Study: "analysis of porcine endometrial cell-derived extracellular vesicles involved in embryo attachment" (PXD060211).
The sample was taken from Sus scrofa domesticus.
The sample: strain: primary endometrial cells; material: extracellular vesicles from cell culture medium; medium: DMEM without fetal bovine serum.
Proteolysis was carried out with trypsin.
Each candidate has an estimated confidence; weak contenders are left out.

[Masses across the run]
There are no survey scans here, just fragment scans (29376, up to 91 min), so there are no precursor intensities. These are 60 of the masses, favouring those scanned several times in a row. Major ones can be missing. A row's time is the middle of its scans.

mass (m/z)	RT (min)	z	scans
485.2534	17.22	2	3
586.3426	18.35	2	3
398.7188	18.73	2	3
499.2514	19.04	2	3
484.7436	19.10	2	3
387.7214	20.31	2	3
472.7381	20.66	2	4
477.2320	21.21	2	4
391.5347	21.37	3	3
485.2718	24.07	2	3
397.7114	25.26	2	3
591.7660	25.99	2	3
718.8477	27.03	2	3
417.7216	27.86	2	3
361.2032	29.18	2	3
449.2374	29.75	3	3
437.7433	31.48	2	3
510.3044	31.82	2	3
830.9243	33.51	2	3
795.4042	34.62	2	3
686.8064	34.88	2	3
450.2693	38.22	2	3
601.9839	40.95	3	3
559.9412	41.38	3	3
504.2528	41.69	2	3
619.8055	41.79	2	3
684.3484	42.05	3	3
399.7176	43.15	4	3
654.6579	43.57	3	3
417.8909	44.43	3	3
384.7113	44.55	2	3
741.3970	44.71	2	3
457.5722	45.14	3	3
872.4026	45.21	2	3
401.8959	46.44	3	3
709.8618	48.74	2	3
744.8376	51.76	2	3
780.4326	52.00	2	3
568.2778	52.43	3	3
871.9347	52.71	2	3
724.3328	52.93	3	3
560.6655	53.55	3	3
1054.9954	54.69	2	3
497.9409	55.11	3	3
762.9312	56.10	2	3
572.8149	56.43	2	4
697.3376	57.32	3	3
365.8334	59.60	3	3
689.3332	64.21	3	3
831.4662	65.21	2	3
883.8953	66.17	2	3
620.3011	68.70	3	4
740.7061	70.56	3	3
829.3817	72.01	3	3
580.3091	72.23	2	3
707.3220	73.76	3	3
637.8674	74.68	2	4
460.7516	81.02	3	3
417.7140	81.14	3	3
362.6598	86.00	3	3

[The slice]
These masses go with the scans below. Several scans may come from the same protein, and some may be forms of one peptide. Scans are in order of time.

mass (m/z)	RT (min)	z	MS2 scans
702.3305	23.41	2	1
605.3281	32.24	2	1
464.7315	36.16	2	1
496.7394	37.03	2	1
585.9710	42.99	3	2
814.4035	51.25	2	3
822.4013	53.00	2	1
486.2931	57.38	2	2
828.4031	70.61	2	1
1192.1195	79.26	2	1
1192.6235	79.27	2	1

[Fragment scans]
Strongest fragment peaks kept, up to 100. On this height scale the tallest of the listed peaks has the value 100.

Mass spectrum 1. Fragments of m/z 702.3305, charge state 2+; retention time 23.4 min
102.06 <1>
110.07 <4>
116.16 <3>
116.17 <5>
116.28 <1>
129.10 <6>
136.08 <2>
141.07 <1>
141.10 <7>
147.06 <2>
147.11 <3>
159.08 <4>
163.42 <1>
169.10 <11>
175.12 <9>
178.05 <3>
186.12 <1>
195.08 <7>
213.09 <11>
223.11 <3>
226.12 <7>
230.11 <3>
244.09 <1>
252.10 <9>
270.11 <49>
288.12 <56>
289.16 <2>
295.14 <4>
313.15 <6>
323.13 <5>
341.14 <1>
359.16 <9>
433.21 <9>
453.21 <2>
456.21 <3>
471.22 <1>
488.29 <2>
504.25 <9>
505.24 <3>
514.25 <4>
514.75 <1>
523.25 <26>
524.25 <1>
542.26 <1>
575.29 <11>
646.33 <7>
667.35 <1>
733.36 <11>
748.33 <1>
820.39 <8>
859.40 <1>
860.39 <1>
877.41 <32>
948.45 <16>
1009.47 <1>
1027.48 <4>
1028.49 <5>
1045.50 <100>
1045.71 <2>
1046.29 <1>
Possible peptides: {"(ac)-STGAPAGSSAAAGSNR": "firm, 99%"}
Source protein: Vesicle associated membrane protein 3 (VAMP3, A0A287BEC7)
Explained peaks: 102.06 a1; 141.07 int TG-18; 141.10 int AP-28; 159.08 int TG; 169.10 int AP; 175.12 y1; 213.09 b2-18; 226.12 int GAP; 230.11 int TGA; 270.11 b3-18; 288.12 b3; 289.16 y2; 313.15 int PAGS; 341.14 b4-18; 359.16 b4; 433.21 y4; 456.21 b5; 471.22 int PAGSSA; 504.25 y5; 514.25 y12-18^2; 523.25 y12^2; 575.29 y6; 646.33 y7; 733.36 y8; 820.39 y9; 859.40 y10-18; 860.39 y10-17; 877.41 y10; 948.45 y11; 1045.50 y12

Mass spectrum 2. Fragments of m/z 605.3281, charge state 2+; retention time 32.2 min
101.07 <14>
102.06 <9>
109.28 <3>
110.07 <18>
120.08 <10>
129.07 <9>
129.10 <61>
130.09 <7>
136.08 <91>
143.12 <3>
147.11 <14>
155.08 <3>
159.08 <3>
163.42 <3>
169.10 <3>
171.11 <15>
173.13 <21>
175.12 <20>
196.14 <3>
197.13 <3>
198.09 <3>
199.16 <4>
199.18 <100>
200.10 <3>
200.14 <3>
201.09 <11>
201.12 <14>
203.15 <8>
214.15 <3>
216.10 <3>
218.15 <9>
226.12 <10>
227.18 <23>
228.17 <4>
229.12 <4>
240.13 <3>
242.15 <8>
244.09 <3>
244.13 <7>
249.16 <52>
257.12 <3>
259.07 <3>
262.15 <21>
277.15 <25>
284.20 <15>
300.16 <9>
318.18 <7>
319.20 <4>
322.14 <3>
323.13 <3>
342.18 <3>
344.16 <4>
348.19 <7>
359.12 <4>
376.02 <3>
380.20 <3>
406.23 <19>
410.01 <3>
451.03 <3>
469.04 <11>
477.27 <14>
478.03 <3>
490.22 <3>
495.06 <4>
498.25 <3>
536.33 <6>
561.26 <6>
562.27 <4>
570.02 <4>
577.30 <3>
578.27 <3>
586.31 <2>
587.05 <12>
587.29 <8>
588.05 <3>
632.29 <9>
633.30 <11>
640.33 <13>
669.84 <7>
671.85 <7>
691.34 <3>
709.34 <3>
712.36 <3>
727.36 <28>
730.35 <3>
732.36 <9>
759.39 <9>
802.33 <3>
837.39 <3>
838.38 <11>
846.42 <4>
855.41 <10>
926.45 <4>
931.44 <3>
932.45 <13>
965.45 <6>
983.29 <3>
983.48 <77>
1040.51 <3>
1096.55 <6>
Possible peptides: {"IIGAQSYASTAK": "firm, 99%"}
Source protein: Uncharacterized protein (A0A8D1PCL8)
Explained peaks: 101.07 imm Q; 129.07 int GA; 129.10 y1-18; 130.09 y1-17; 136.08 imm Y; 143.12 int IG-28; 147.11 y1; 159.08 int AS; 171.11 int IG; 198.09 int QS-18; 199.18 a2; 200.10 int AQ; 200.14 y2-18; 201.12 y2-17; 216.10 int QS; 218.15 y2; 227.18 b2; 242.15 int IGA; 257.12 int GAQ; 284.20 b3; 319.20 y3; 322.14 int SYA; 344.16 int GAQS; 406.23 y4; 477.27 y5; 640.33 y6; 709.34 y7-18; 727.36 y7; 838.38 y8-17; 855.41 y8; 926.45 y9; 983.48 y10; 1096.55 y11

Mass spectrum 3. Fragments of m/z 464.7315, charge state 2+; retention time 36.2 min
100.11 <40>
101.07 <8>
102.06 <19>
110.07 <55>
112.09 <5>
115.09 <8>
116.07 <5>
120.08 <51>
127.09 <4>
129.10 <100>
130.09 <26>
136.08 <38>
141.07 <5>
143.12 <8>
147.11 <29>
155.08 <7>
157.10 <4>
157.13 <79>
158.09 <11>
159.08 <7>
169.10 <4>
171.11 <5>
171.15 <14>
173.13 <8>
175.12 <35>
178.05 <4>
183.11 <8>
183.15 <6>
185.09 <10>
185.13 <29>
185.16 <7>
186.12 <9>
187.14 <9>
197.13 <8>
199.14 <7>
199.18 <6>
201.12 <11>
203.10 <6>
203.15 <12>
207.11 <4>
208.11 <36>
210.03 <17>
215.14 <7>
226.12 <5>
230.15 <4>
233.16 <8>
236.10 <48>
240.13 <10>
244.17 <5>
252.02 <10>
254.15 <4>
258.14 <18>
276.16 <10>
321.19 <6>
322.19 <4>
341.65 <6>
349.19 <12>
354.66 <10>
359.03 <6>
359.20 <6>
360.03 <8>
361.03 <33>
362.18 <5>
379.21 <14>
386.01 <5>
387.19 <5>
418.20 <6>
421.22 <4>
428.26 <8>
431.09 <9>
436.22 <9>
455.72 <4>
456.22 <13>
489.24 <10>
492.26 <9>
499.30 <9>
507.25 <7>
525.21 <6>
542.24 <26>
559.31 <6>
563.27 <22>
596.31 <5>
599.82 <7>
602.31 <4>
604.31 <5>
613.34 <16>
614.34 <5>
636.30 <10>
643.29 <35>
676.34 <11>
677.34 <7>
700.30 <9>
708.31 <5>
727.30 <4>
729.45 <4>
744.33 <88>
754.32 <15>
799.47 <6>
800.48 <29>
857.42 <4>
Possible peptides: {"ALTTM(diox)GFR": "good, 90%"}
Source protein: EF-hand domain-containing protein (A0A8D0Q9E6)
Explained peaks: 112.09 imm R-17; 120.08 imm F; 157.13 a2; 158.09 y1-17; 175.12 y1; 185.13 b2; 322.19 y2; 362.18 y3-17; 379.21 y3; 455.72 p-18^2; 525.21 y4-17; 542.24 y4; 643.29 y5; 727.30 y6-17; 744.33 y6; 857.42 y7

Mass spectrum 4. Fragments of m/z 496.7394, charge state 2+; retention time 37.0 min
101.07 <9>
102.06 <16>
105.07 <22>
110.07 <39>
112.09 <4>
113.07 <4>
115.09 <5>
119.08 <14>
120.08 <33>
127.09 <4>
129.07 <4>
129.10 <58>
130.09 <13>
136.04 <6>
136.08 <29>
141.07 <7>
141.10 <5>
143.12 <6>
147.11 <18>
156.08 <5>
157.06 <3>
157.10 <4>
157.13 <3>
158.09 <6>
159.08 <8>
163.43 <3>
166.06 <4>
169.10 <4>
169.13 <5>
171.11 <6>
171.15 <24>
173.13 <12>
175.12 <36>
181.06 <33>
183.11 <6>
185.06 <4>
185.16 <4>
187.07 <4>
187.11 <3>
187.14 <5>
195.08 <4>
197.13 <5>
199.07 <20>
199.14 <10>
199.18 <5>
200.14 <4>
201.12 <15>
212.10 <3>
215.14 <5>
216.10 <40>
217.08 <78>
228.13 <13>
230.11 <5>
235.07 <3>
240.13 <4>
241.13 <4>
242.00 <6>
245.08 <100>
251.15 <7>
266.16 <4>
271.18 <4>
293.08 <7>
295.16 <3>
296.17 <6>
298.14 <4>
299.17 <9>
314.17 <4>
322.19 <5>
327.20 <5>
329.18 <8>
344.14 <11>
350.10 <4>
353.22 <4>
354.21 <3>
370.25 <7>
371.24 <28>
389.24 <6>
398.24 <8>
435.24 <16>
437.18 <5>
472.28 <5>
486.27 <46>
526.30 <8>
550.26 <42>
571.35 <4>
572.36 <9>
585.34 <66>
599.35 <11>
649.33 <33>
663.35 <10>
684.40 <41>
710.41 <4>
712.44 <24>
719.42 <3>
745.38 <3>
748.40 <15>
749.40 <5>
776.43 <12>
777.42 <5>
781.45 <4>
Possible peptides: {"DEVVDIM(ox)R": "firm, 99%"}
Source protein: Vesicle associated membrane protein 3 (VAMP3, A0A287BEC7)
Explained peaks: 102.06 imm E; 112.09 imm R-17; 158.09 y1-17; 175.12 y1; 217.08 a2; 245.08 b2; 314.17 int VVD; 344.14 b3; 371.24 y3-64; 435.24 y3; 486.27 y4-64; 550.26 y4; 585.34 y5-64; 649.33 y5; 684.40 y6-64; 748.40 y6

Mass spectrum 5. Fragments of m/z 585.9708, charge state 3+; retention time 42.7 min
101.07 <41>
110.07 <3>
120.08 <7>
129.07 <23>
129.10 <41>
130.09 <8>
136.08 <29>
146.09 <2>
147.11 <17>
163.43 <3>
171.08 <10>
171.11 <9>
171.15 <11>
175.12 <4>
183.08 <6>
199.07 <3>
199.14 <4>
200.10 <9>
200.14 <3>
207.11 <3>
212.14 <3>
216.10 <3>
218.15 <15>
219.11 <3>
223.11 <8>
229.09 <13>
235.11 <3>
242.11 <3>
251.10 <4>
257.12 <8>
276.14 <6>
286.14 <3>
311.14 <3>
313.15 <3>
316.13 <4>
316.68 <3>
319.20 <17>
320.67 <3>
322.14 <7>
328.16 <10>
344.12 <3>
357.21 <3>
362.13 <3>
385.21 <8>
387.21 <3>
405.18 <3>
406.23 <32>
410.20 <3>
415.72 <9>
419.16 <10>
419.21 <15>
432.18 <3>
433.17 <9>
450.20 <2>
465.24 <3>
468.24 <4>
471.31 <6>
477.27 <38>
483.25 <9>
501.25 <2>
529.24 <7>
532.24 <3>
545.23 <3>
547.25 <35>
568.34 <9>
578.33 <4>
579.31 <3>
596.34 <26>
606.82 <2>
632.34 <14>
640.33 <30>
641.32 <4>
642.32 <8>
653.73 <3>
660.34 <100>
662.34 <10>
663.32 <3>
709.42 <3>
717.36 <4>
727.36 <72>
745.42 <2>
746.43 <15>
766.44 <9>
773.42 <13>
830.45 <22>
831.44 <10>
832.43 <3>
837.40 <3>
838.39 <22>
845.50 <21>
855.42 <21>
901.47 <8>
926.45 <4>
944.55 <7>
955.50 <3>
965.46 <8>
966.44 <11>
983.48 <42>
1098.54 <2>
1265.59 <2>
Compared with scan 2, this peptide measures about 546.25 Da heavier. Recurring here: scan 2's y3, y4, y5, y6, y7, y8, y9 and y10. Shifted by that mass: that scan's b2 to 773.42 (b7 here), b3 to 830.45 (b8 here).
Possible peptides: {"KM(ox)VGDIIGAQSYASTAK": "firm, 99%"}
Source protein: Uncharacterized protein (A0A8D1PCL8)
Explained peaks: 101.07 imm Q; 129.07 int GA; 129.10 y1-18; 130.09 y1-17; 136.08 imm Y; 147.11 y1; 171.11 int IG; 200.10 int AQ; 200.14 y2-18; 207.11 int YA-28; 212.14 b2-64; 216.10 int QS; 218.15 y2; 223.11 int SY-28; 235.11 int YA; 251.10 int SY; 257.12 int GAQ; 276.14 b2; 286.14 int GDI; 319.20 y3; 320.67 y6^2; 322.14 int SYA; 385.21 int VGDI; 387.21 b7^2; 406.23 y4; 415.72 b8^2; 419.16 int M(ox)VGD; 419.21 y8-18^2; 450.20 int AQSY; 477.27 y5; 529.24 b5-18; 547.25 b5; 596.34 b6-64; 632.34 a6; 640.33 y6; 642.32 b6-18; 660.34 b6; 709.42 b7-64; 727.36 y7; 773.42 b7; 830.45 b8; 838.39 y8-17; 855.42 y8; 926.45 y9; 966.44 y10-17; 983.48 y10

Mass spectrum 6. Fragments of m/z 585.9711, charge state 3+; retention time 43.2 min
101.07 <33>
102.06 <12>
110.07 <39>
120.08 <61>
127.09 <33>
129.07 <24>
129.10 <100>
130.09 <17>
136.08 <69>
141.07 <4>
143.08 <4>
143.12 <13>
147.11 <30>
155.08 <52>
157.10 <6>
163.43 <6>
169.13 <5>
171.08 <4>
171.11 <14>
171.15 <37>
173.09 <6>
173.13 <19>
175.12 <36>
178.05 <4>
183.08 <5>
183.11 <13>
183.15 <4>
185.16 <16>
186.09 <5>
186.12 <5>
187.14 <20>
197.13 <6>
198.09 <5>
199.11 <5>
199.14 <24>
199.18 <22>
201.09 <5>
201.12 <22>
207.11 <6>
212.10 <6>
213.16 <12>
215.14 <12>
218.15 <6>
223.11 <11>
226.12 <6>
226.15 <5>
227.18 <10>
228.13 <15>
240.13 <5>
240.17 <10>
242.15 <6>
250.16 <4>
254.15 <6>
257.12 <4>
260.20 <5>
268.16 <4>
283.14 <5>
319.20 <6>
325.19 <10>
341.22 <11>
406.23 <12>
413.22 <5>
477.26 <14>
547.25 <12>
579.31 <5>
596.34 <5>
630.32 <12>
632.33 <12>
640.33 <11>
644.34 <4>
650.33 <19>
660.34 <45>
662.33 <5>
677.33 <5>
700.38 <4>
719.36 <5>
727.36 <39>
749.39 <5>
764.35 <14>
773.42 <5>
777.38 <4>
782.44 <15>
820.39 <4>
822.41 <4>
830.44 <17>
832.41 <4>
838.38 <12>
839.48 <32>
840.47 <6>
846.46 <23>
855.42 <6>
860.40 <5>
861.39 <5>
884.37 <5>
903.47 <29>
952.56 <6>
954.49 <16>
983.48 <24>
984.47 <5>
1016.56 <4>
The same precursor as scan 5. Shared peaks include that scan's y2, y3, y4, y5, y6, y7, y8 and y10.
Possible peptides: {"KM(ox)VGDIIGAQSYASTAK": "firm, 99%"}
Source protein: Uncharacterized protein (A0A8D1PCL8)
Explained peaks: 101.07 imm Q; 129.10 y1-18; 130.09 y1-17; 136.08 imm Y; 147.11 y1; 201.12 y2-17; 218.15 y2; 242.15 int IGA; 257.12 int GAQ; 319.20 y3; 406.23 y4; 477.26 y5; 547.25 b5; 596.34 b6-64; 640.33 y6; 660.34 b6; 719.36 b14^2; 727.36 y7; 773.42 b7; 830.44 b8; 838.38 y8-17; 855.42 y8; 983.48 y10
Probable second peptide in the scan: GPIGPVGSAM(ox)LR (2+), giving 155.08 b2; 175.12 y1; 268.16 b3; 325.19 b4; 749.39 y7; 903.47 y9; 1016.56 y10

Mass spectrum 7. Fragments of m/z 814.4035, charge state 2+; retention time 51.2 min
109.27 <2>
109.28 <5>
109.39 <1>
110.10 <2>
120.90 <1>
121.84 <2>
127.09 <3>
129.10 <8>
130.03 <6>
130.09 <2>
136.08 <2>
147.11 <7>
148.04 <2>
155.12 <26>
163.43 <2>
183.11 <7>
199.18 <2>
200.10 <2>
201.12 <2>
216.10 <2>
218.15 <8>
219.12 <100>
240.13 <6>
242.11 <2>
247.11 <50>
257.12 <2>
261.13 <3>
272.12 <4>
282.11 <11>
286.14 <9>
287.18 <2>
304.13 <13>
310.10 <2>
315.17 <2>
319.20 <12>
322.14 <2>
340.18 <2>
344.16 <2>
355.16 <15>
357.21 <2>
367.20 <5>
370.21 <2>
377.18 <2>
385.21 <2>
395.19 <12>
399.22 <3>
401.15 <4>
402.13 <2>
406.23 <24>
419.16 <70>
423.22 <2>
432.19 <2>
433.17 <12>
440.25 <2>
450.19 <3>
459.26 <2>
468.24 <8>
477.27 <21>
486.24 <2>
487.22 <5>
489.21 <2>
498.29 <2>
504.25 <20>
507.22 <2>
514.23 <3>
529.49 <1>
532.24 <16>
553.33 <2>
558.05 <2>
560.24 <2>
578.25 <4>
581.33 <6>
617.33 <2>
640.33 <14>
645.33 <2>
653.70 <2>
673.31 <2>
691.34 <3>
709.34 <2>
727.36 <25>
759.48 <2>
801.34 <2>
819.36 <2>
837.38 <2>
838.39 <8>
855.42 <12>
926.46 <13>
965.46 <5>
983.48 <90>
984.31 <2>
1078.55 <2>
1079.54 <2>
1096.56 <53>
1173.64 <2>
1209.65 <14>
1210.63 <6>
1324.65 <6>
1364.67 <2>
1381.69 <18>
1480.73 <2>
Relative to scan 5, the neutral mass is about 128.10 Da lighter. Recurring here: that scan's y3, y4, y5, y6, y7, y8, y9 and y10. Shifted by that mass: that scan's b5 to 419.16 (b4 here), b6 to 532.24 (b5 here), b7 to 645.33 (b6 here).
Possible peptides: {"M(ox)VGDIIGAQSYASTAK": "firm, 99%"}
Source protein: Uncharacterized protein (A0A8D1PCL8)
Explained peaks: 129.10 y1-18; 130.09 y1-17; 136.08 imm Y; 147.11 y1; 183.11 b2-64; 200.10 int AQ; 201.12 y2-17; 216.10 int QS; 218.15 y2; 219.12 a2; 240.13 b3-64; 247.11 b2; 257.12 int GAQ; 272.12 int VGD; 286.14 int GDI; 304.13 b3; 319.20 y3; 322.14 int SYA; 344.16 int GAQS; 355.16 b4-64; 370.21 int IGAQ; 385.21 int VGDI; 399.22 int GDII; 401.15 b4-18; 406.23 y4; 419.16 b4; 459.26 y5-18; 468.24 b5-64; 477.27 y5; 504.25 a5; 514.23 b5-18; 532.24 b5; 581.33 b6-64; 640.33 y6; 645.33 b6; 727.36 y7; 838.39 y8-17; 855.42 y8; 926.46 y9; 983.48 y10; 1078.55 y11-18; 1079.54 y11-17; 1096.56 y11; 1209.65 y12; 1364.67 y14-17; 1381.69 y14

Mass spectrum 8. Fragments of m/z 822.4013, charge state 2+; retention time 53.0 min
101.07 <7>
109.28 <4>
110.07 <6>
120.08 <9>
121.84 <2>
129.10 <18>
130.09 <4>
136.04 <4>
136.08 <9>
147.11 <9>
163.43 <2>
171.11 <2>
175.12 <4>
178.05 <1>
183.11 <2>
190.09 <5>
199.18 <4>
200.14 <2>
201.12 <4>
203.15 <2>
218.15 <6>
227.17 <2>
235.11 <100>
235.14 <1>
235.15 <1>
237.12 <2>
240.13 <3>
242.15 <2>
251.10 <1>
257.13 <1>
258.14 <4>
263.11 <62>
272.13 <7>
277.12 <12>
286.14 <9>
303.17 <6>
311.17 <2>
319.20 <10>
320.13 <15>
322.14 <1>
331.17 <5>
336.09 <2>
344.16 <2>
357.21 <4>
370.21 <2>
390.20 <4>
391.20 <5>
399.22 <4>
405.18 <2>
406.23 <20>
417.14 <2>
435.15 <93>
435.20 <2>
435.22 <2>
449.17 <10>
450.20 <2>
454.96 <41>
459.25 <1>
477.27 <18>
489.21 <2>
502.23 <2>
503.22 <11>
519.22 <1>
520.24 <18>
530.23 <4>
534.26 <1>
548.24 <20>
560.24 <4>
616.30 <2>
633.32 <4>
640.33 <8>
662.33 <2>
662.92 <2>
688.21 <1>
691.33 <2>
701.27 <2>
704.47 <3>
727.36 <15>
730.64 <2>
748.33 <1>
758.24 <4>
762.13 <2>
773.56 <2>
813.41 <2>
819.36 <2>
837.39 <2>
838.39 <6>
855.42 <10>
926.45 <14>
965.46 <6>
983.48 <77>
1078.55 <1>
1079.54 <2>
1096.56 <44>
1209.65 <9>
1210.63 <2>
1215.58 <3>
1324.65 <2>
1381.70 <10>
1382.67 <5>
Relative to scan 7, the neutral mass is about 16.00 Da heavier. The peaks in common include that scan's y6, y7, y8, y9, y10, y11, y12 and y14. Shifted by that mass: scan 7's b2 to 263.11, b3 to 320.13, b4 to 435.15, b5 to 548.24.
Possible peptides: {"M(diox)VGDIIGAQSYASTAK": "good, 85%", "other": "speculative, 15%"}
Source protein: Uncharacterized protein (A0A8D1PCL8)
Explained peaks: 101.07 imm Q; 129.10 y1-18; 130.09 y1-17; 136.04 a1; 136.08 imm Y; 147.11 y1; 171.11 int IG; 199.18 int II-28; 200.14 y2-18; 201.12 y2-17; 218.15 y2; 227.17 int II; 235.11 a2; 242.15 int IGA; 251.10 int SY; 257.13 int GAQ; 263.11 b2; 272.13 int VGD; 286.14 int GDI; 319.20 y3; 320.13 b3; 322.14 int SYA; 344.16 int GAQS; 370.21 int IGAQ; 399.22 int GDII; 406.23 y4; 417.14 b4-18; 435.15 b4; 450.20 int AQSY; 459.25 y5-18; 477.27 y5; 520.24 a5; 530.23 b5-18; 548.24 b5; 640.33 y6; 727.36 y7; 838.39 y8-17; 855.42 y8; 926.45 y9; 983.48 y10; 1078.55 y11-18; 1079.54 y11-17; 1096.56 y11; 1209.65 y12; 1381.70 y14

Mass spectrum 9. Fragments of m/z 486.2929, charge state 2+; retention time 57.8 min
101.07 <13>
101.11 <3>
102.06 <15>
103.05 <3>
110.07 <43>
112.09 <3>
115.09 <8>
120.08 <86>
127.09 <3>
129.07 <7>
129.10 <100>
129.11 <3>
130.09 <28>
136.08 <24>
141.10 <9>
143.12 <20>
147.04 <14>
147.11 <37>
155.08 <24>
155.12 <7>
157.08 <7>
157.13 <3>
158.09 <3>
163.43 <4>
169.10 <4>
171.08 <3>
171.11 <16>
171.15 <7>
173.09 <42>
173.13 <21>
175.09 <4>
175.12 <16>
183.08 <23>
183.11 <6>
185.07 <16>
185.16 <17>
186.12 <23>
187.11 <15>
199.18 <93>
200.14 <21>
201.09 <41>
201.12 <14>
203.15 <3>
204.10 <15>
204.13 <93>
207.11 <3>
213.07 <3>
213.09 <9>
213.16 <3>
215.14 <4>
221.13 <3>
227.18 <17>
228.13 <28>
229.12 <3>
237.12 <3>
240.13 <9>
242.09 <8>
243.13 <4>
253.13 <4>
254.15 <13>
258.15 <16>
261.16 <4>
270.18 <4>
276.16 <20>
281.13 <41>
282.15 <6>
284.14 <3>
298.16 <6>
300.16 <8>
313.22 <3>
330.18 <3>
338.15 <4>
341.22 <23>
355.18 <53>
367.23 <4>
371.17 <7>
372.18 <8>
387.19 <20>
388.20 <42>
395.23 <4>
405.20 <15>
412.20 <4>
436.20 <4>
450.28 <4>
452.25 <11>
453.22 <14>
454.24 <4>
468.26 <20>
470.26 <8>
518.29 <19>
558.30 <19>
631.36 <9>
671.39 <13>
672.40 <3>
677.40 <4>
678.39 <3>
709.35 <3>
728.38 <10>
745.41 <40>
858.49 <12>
Possible peptides: {"LINLLEEK": "firm, 99%"}
Source protein: ADP-ribosylation factor-like protein 15 (A0A8D0NIR9)
Explained peaks: 101.11 imm K; 102.06 imm E; 129.10 y1-18; 130.09 y1-17; 147.11 y1; 199.18 a2; 227.18 b2; 258.15 y2-18; 276.16 y2; 313.22 a3; 341.22 b3; 372.18 int LEE; 387.19 y3-18; 405.20 y3; 470.26 int NLLE; 518.29 y4; 631.36 y5; 728.38 y6-17; 745.41 y6; 858.49 y7

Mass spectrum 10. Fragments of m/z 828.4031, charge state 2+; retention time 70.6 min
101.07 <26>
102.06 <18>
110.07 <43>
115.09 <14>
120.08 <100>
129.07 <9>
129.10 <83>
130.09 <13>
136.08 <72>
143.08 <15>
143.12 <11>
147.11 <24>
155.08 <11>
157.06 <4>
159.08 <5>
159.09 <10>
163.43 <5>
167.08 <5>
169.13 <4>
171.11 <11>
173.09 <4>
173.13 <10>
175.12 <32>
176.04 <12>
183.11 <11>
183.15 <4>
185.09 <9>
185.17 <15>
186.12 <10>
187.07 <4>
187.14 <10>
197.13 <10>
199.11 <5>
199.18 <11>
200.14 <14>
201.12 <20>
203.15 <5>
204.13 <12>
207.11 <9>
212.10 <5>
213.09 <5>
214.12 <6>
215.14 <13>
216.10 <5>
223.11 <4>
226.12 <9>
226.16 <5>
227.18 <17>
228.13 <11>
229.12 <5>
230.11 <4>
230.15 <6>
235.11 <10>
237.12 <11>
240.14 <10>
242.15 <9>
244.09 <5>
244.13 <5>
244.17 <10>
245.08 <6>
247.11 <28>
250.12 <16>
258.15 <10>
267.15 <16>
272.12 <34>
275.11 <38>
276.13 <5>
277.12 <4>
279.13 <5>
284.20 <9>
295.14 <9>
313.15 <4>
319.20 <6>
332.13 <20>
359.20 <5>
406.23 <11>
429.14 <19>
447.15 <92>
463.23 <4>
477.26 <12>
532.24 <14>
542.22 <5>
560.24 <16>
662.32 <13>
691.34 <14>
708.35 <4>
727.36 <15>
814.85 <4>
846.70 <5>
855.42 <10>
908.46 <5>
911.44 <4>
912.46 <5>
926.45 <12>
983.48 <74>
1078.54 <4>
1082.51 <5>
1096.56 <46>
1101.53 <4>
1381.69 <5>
Compared with scan 7, this peptide measures about 28.00 Da heavier. Recurring here: that scan's y4, y5, y7, y8, y9, y10, y11 and y14. Moved by the same mass: that scan's b2 to 275.11, b3 to 332.13, b4 to 447.15, b5 to 560.24.
Possible peptides: {"(fo)-M(ox)VGDIIGAQSYASTAK": "good, 90%"}
Source protein: Uncharacterized protein (A0A8D1PCL8)
Explained peaks: 101.07 imm Q; 129.10 y1-18; 130.09 y1-17; 136.08 imm Y; 147.11 y1; 176.04 b1; 200.14 y2-18; 201.12 y2-17; 242.15 int IGA; 247.11 a2; 272.12 int VGD; 275.11 b2; 284.20 int IIG; 319.20 y3; 332.13 b3; 406.23 y4; 429.14 b4-18; 447.15 b4; 477.26 y5; 532.24 a5; 542.22 b5-18; 560.24 b5; 691.34 y14^2; 727.36 y7; 855.42 y8; 908.46 y9-18; 911.44 b9-18; 926.45 y9; 983.48 y10; 1078.54 y11-18; 1096.56 y11; 1381.69 y14

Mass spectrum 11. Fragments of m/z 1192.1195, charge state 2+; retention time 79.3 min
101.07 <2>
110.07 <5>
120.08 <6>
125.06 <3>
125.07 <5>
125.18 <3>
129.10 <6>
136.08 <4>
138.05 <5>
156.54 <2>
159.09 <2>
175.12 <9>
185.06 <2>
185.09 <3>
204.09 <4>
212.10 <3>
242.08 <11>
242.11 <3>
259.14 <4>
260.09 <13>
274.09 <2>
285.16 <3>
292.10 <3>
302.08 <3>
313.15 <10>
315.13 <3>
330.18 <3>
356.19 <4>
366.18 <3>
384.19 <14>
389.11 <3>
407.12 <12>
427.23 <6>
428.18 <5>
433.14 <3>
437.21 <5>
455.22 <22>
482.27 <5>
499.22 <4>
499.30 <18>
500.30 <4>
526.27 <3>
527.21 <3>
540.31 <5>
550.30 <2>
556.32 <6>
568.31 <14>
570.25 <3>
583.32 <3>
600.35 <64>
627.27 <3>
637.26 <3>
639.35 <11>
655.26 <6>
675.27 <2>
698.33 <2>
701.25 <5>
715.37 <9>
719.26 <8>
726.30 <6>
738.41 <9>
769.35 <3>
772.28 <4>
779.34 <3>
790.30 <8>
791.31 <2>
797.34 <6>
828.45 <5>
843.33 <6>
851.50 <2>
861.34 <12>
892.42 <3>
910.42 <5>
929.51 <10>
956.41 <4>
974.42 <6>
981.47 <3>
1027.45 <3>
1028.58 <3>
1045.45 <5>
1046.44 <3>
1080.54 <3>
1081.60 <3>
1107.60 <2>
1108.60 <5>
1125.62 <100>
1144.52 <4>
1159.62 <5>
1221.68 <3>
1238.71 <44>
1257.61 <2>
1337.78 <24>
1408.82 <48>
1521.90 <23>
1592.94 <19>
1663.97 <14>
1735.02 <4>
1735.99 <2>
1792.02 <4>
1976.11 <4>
Possible peptides: {"DSGM(ox)PSGAAAIAVLPVTLDTPLNR selected as M+1": "firm, 99%"}
Source protein: Dihydropteridine reductase (QDPR, Q8MJ30)
Explained peaks: 175.12 y1; 185.06 b2-18; 185.09 int PS; 242.08 b3-18; 242.11 int PSG; 260.09 b3; 274.09 int SGM(ox)-18; 292.10 int SGM(ox); 313.15 int PSGA; 384.19 int PSGAA; 389.11 b4-18; 407.12 b4; 455.22 int PSGAAA; 482.27 y4-17; 499.30 y4; 583.32 y5-17; 600.35 y5; 655.26 b8-64; 701.25 b8-18; 715.37 y6; 719.26 b8; 726.30 b9-64; 790.30 b9; 797.34 b10-64; 828.45 y7; 843.33 b10-18; 861.34 b10; 910.42 b11-64; 929.51 y8; 956.41 b11-18; 974.42 b11; 1027.45 b12-18; 1028.58 y9; 1045.45 b12; 1107.60 y10-18; 1108.60 y10-17; 1125.62 y10; 1144.52 b13; 1159.62 p-64^2; 1221.68 y11-17; 1238.71 y11; 1257.61 b14; 1337.78 y12; 1408.82 y13; 1521.90 y14; 1592.94 y15; 1663.97 y16; 1735.02 y17; 1792.02 y18; 1976.11 y20

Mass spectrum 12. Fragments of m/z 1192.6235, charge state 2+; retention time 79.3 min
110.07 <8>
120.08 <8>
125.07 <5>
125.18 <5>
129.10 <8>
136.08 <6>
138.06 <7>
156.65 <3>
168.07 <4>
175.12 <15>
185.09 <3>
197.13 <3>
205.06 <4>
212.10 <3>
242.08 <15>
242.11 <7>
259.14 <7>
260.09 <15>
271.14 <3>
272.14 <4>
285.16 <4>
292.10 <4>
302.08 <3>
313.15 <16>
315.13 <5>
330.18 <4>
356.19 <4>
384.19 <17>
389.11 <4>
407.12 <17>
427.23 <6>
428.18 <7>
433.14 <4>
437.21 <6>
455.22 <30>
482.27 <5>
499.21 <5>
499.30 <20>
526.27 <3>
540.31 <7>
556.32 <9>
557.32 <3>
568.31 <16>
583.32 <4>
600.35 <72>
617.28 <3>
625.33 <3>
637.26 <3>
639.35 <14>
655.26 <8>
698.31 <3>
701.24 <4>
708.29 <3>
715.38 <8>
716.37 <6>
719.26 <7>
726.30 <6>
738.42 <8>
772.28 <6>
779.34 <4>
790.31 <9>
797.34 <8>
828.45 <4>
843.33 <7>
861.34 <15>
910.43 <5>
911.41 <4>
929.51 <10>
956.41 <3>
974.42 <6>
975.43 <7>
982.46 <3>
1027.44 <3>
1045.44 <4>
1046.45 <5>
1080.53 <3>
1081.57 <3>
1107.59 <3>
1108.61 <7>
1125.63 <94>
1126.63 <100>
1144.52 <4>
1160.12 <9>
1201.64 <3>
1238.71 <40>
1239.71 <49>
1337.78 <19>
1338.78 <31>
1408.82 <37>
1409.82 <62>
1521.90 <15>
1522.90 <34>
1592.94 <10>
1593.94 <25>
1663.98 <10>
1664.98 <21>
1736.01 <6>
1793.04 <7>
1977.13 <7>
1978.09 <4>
Possible peptides: {"DSGM(ox)PSGAAAIAVLPVTLDTPLNR selected as M+2": "firm, 99%"}
Source protein: Dihydropteridine reductase (QDPR, Q8MJ30)
Explained peaks: 175.12 y1; 185.09 int PS; 197.13 int PV; 205.06 int GM(ox); 242.08 b3-18; 242.11 int PSG; 260.09 b3; 271.14 int GAAA; 272.14 y2-17; 292.10 int SGM(ox); 313.15 int PSGA; 384.19 int PSGAA; 389.11 b4-18; 407.12 b4; 455.22 int PSGAAA; 482.27 y4-17; 499.30 y4; 583.32 y5-17; 600.35 y5; 655.26 b8-64; 701.24 b8-18; 715.38 y6; 719.26 b8; 726.30 b9-64; 772.28 b9-18; 790.31 b9; 828.45 y7; 843.33 b10-18; 861.34 b10; 929.51 y8; 956.41 b11-18; 974.42 b11; 1027.44 b12-18; 1045.44 b12; 1046.45 b12 isotope; 1080.53 b13-64; 1108.61 y10-17; 1125.63 y10; 1126.63 y10 isotope; 1144.52 b13; 1238.71 y11; 1239.71 y11 isotope; 1337.78 y12; 1338.78 y12 isotope; 1408.82 y13; 1409.82 y13 isotope; 1521.90 y14; 1522.90 y14 isotope; 1592.94 y15; 1593.94 y15 isotope; 1663.98 y16; 1664.98 y16 isotope

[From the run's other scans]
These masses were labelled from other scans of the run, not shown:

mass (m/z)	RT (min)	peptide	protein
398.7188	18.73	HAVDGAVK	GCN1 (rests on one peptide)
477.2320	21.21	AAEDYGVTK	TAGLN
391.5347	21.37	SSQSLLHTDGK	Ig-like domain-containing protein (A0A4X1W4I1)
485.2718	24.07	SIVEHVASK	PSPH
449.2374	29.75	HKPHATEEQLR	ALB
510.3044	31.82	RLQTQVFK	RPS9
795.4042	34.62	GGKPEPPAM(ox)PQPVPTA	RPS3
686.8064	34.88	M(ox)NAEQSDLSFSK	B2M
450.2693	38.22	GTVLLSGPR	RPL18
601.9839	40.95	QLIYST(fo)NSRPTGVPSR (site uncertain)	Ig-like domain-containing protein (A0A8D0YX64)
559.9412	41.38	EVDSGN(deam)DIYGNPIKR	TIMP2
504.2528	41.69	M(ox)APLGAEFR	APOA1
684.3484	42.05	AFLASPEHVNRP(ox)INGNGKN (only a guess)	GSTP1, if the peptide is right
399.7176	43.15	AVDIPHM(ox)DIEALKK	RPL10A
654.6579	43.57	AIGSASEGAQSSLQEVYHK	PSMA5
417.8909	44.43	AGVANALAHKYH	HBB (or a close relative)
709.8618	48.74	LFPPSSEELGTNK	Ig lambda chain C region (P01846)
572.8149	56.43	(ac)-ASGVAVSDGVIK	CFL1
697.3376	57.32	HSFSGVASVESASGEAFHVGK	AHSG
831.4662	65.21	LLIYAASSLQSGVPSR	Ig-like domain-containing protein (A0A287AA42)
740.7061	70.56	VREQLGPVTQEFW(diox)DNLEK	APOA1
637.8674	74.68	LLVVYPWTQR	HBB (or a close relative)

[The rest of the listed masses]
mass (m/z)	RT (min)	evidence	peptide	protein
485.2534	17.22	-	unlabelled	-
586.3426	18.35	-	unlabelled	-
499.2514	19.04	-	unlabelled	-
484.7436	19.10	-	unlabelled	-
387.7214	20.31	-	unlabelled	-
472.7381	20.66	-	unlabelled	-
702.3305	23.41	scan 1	(ac)-STGAPAGSSAAAGSNR	VAMP3
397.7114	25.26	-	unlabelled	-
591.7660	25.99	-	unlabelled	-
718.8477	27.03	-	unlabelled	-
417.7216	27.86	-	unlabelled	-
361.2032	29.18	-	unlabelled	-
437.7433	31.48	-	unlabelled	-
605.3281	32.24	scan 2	IIGAQSYASTAK	Uncharacterized protein (A0A8D1PCL8)
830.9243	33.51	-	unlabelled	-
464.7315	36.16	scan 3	ALTTM(diox)GFR	EF-hand domain-containing protein (A0A8D0Q9E6)
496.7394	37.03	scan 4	DEVVDIM(ox)R	VAMP3
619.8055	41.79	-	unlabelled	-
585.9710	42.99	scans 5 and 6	KM(ox)VGDIIGAQSYASTAK	Uncharacterized protein (A0A8D1PCL8)
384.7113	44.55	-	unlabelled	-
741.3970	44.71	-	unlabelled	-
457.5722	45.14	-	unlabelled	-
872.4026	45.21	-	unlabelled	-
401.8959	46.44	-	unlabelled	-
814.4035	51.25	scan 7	M(ox)VGDIIGAQSYASTAK	Uncharacterized protein (A0A8D1PCL8)
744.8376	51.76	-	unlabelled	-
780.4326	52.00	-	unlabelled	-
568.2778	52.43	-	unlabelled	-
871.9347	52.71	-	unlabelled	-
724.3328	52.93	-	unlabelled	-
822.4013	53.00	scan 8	M(diox)VGDIIGAQSYASTAK	Uncharacterized protein (A0A8D1PCL8)
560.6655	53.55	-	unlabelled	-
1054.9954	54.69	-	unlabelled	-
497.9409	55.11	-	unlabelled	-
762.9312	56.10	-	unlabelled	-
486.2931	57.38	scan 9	LINLLEEK	ADP-ribosylation factor-like protein 15 (A0A8D0NIR9)
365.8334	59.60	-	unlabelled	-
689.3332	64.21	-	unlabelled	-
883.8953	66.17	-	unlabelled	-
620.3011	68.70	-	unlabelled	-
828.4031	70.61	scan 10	(fo)-M(ox)VGDIIGAQSYASTAK	Uncharacterized protein (A0A8D1PCL8)
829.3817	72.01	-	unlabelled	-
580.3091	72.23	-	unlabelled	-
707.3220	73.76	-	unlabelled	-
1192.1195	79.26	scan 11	DSGM(ox)PSGAAAIAVLPVTLDTPLNR selected as M+1	QDPR
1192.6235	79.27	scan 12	DSGM(ox)PSGAAAIAVLPVTLDTPLNR selected as M+2	QDPR
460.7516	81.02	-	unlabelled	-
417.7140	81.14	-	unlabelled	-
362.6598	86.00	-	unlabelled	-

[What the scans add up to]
- Scans 1 and 4: 2 peptides of Vesicle associated membrane protein 3 (VAMP3, A0A287BEC7). These scans cover residues 1-16 and 26-33 of its 216 residues.
- Scans 2, 5, 6, 7, 8 and 10: 3 peptides of Uncharacterized protein (A0A8D1PCL8). These scans cover residues 87-103 of its 145 residues.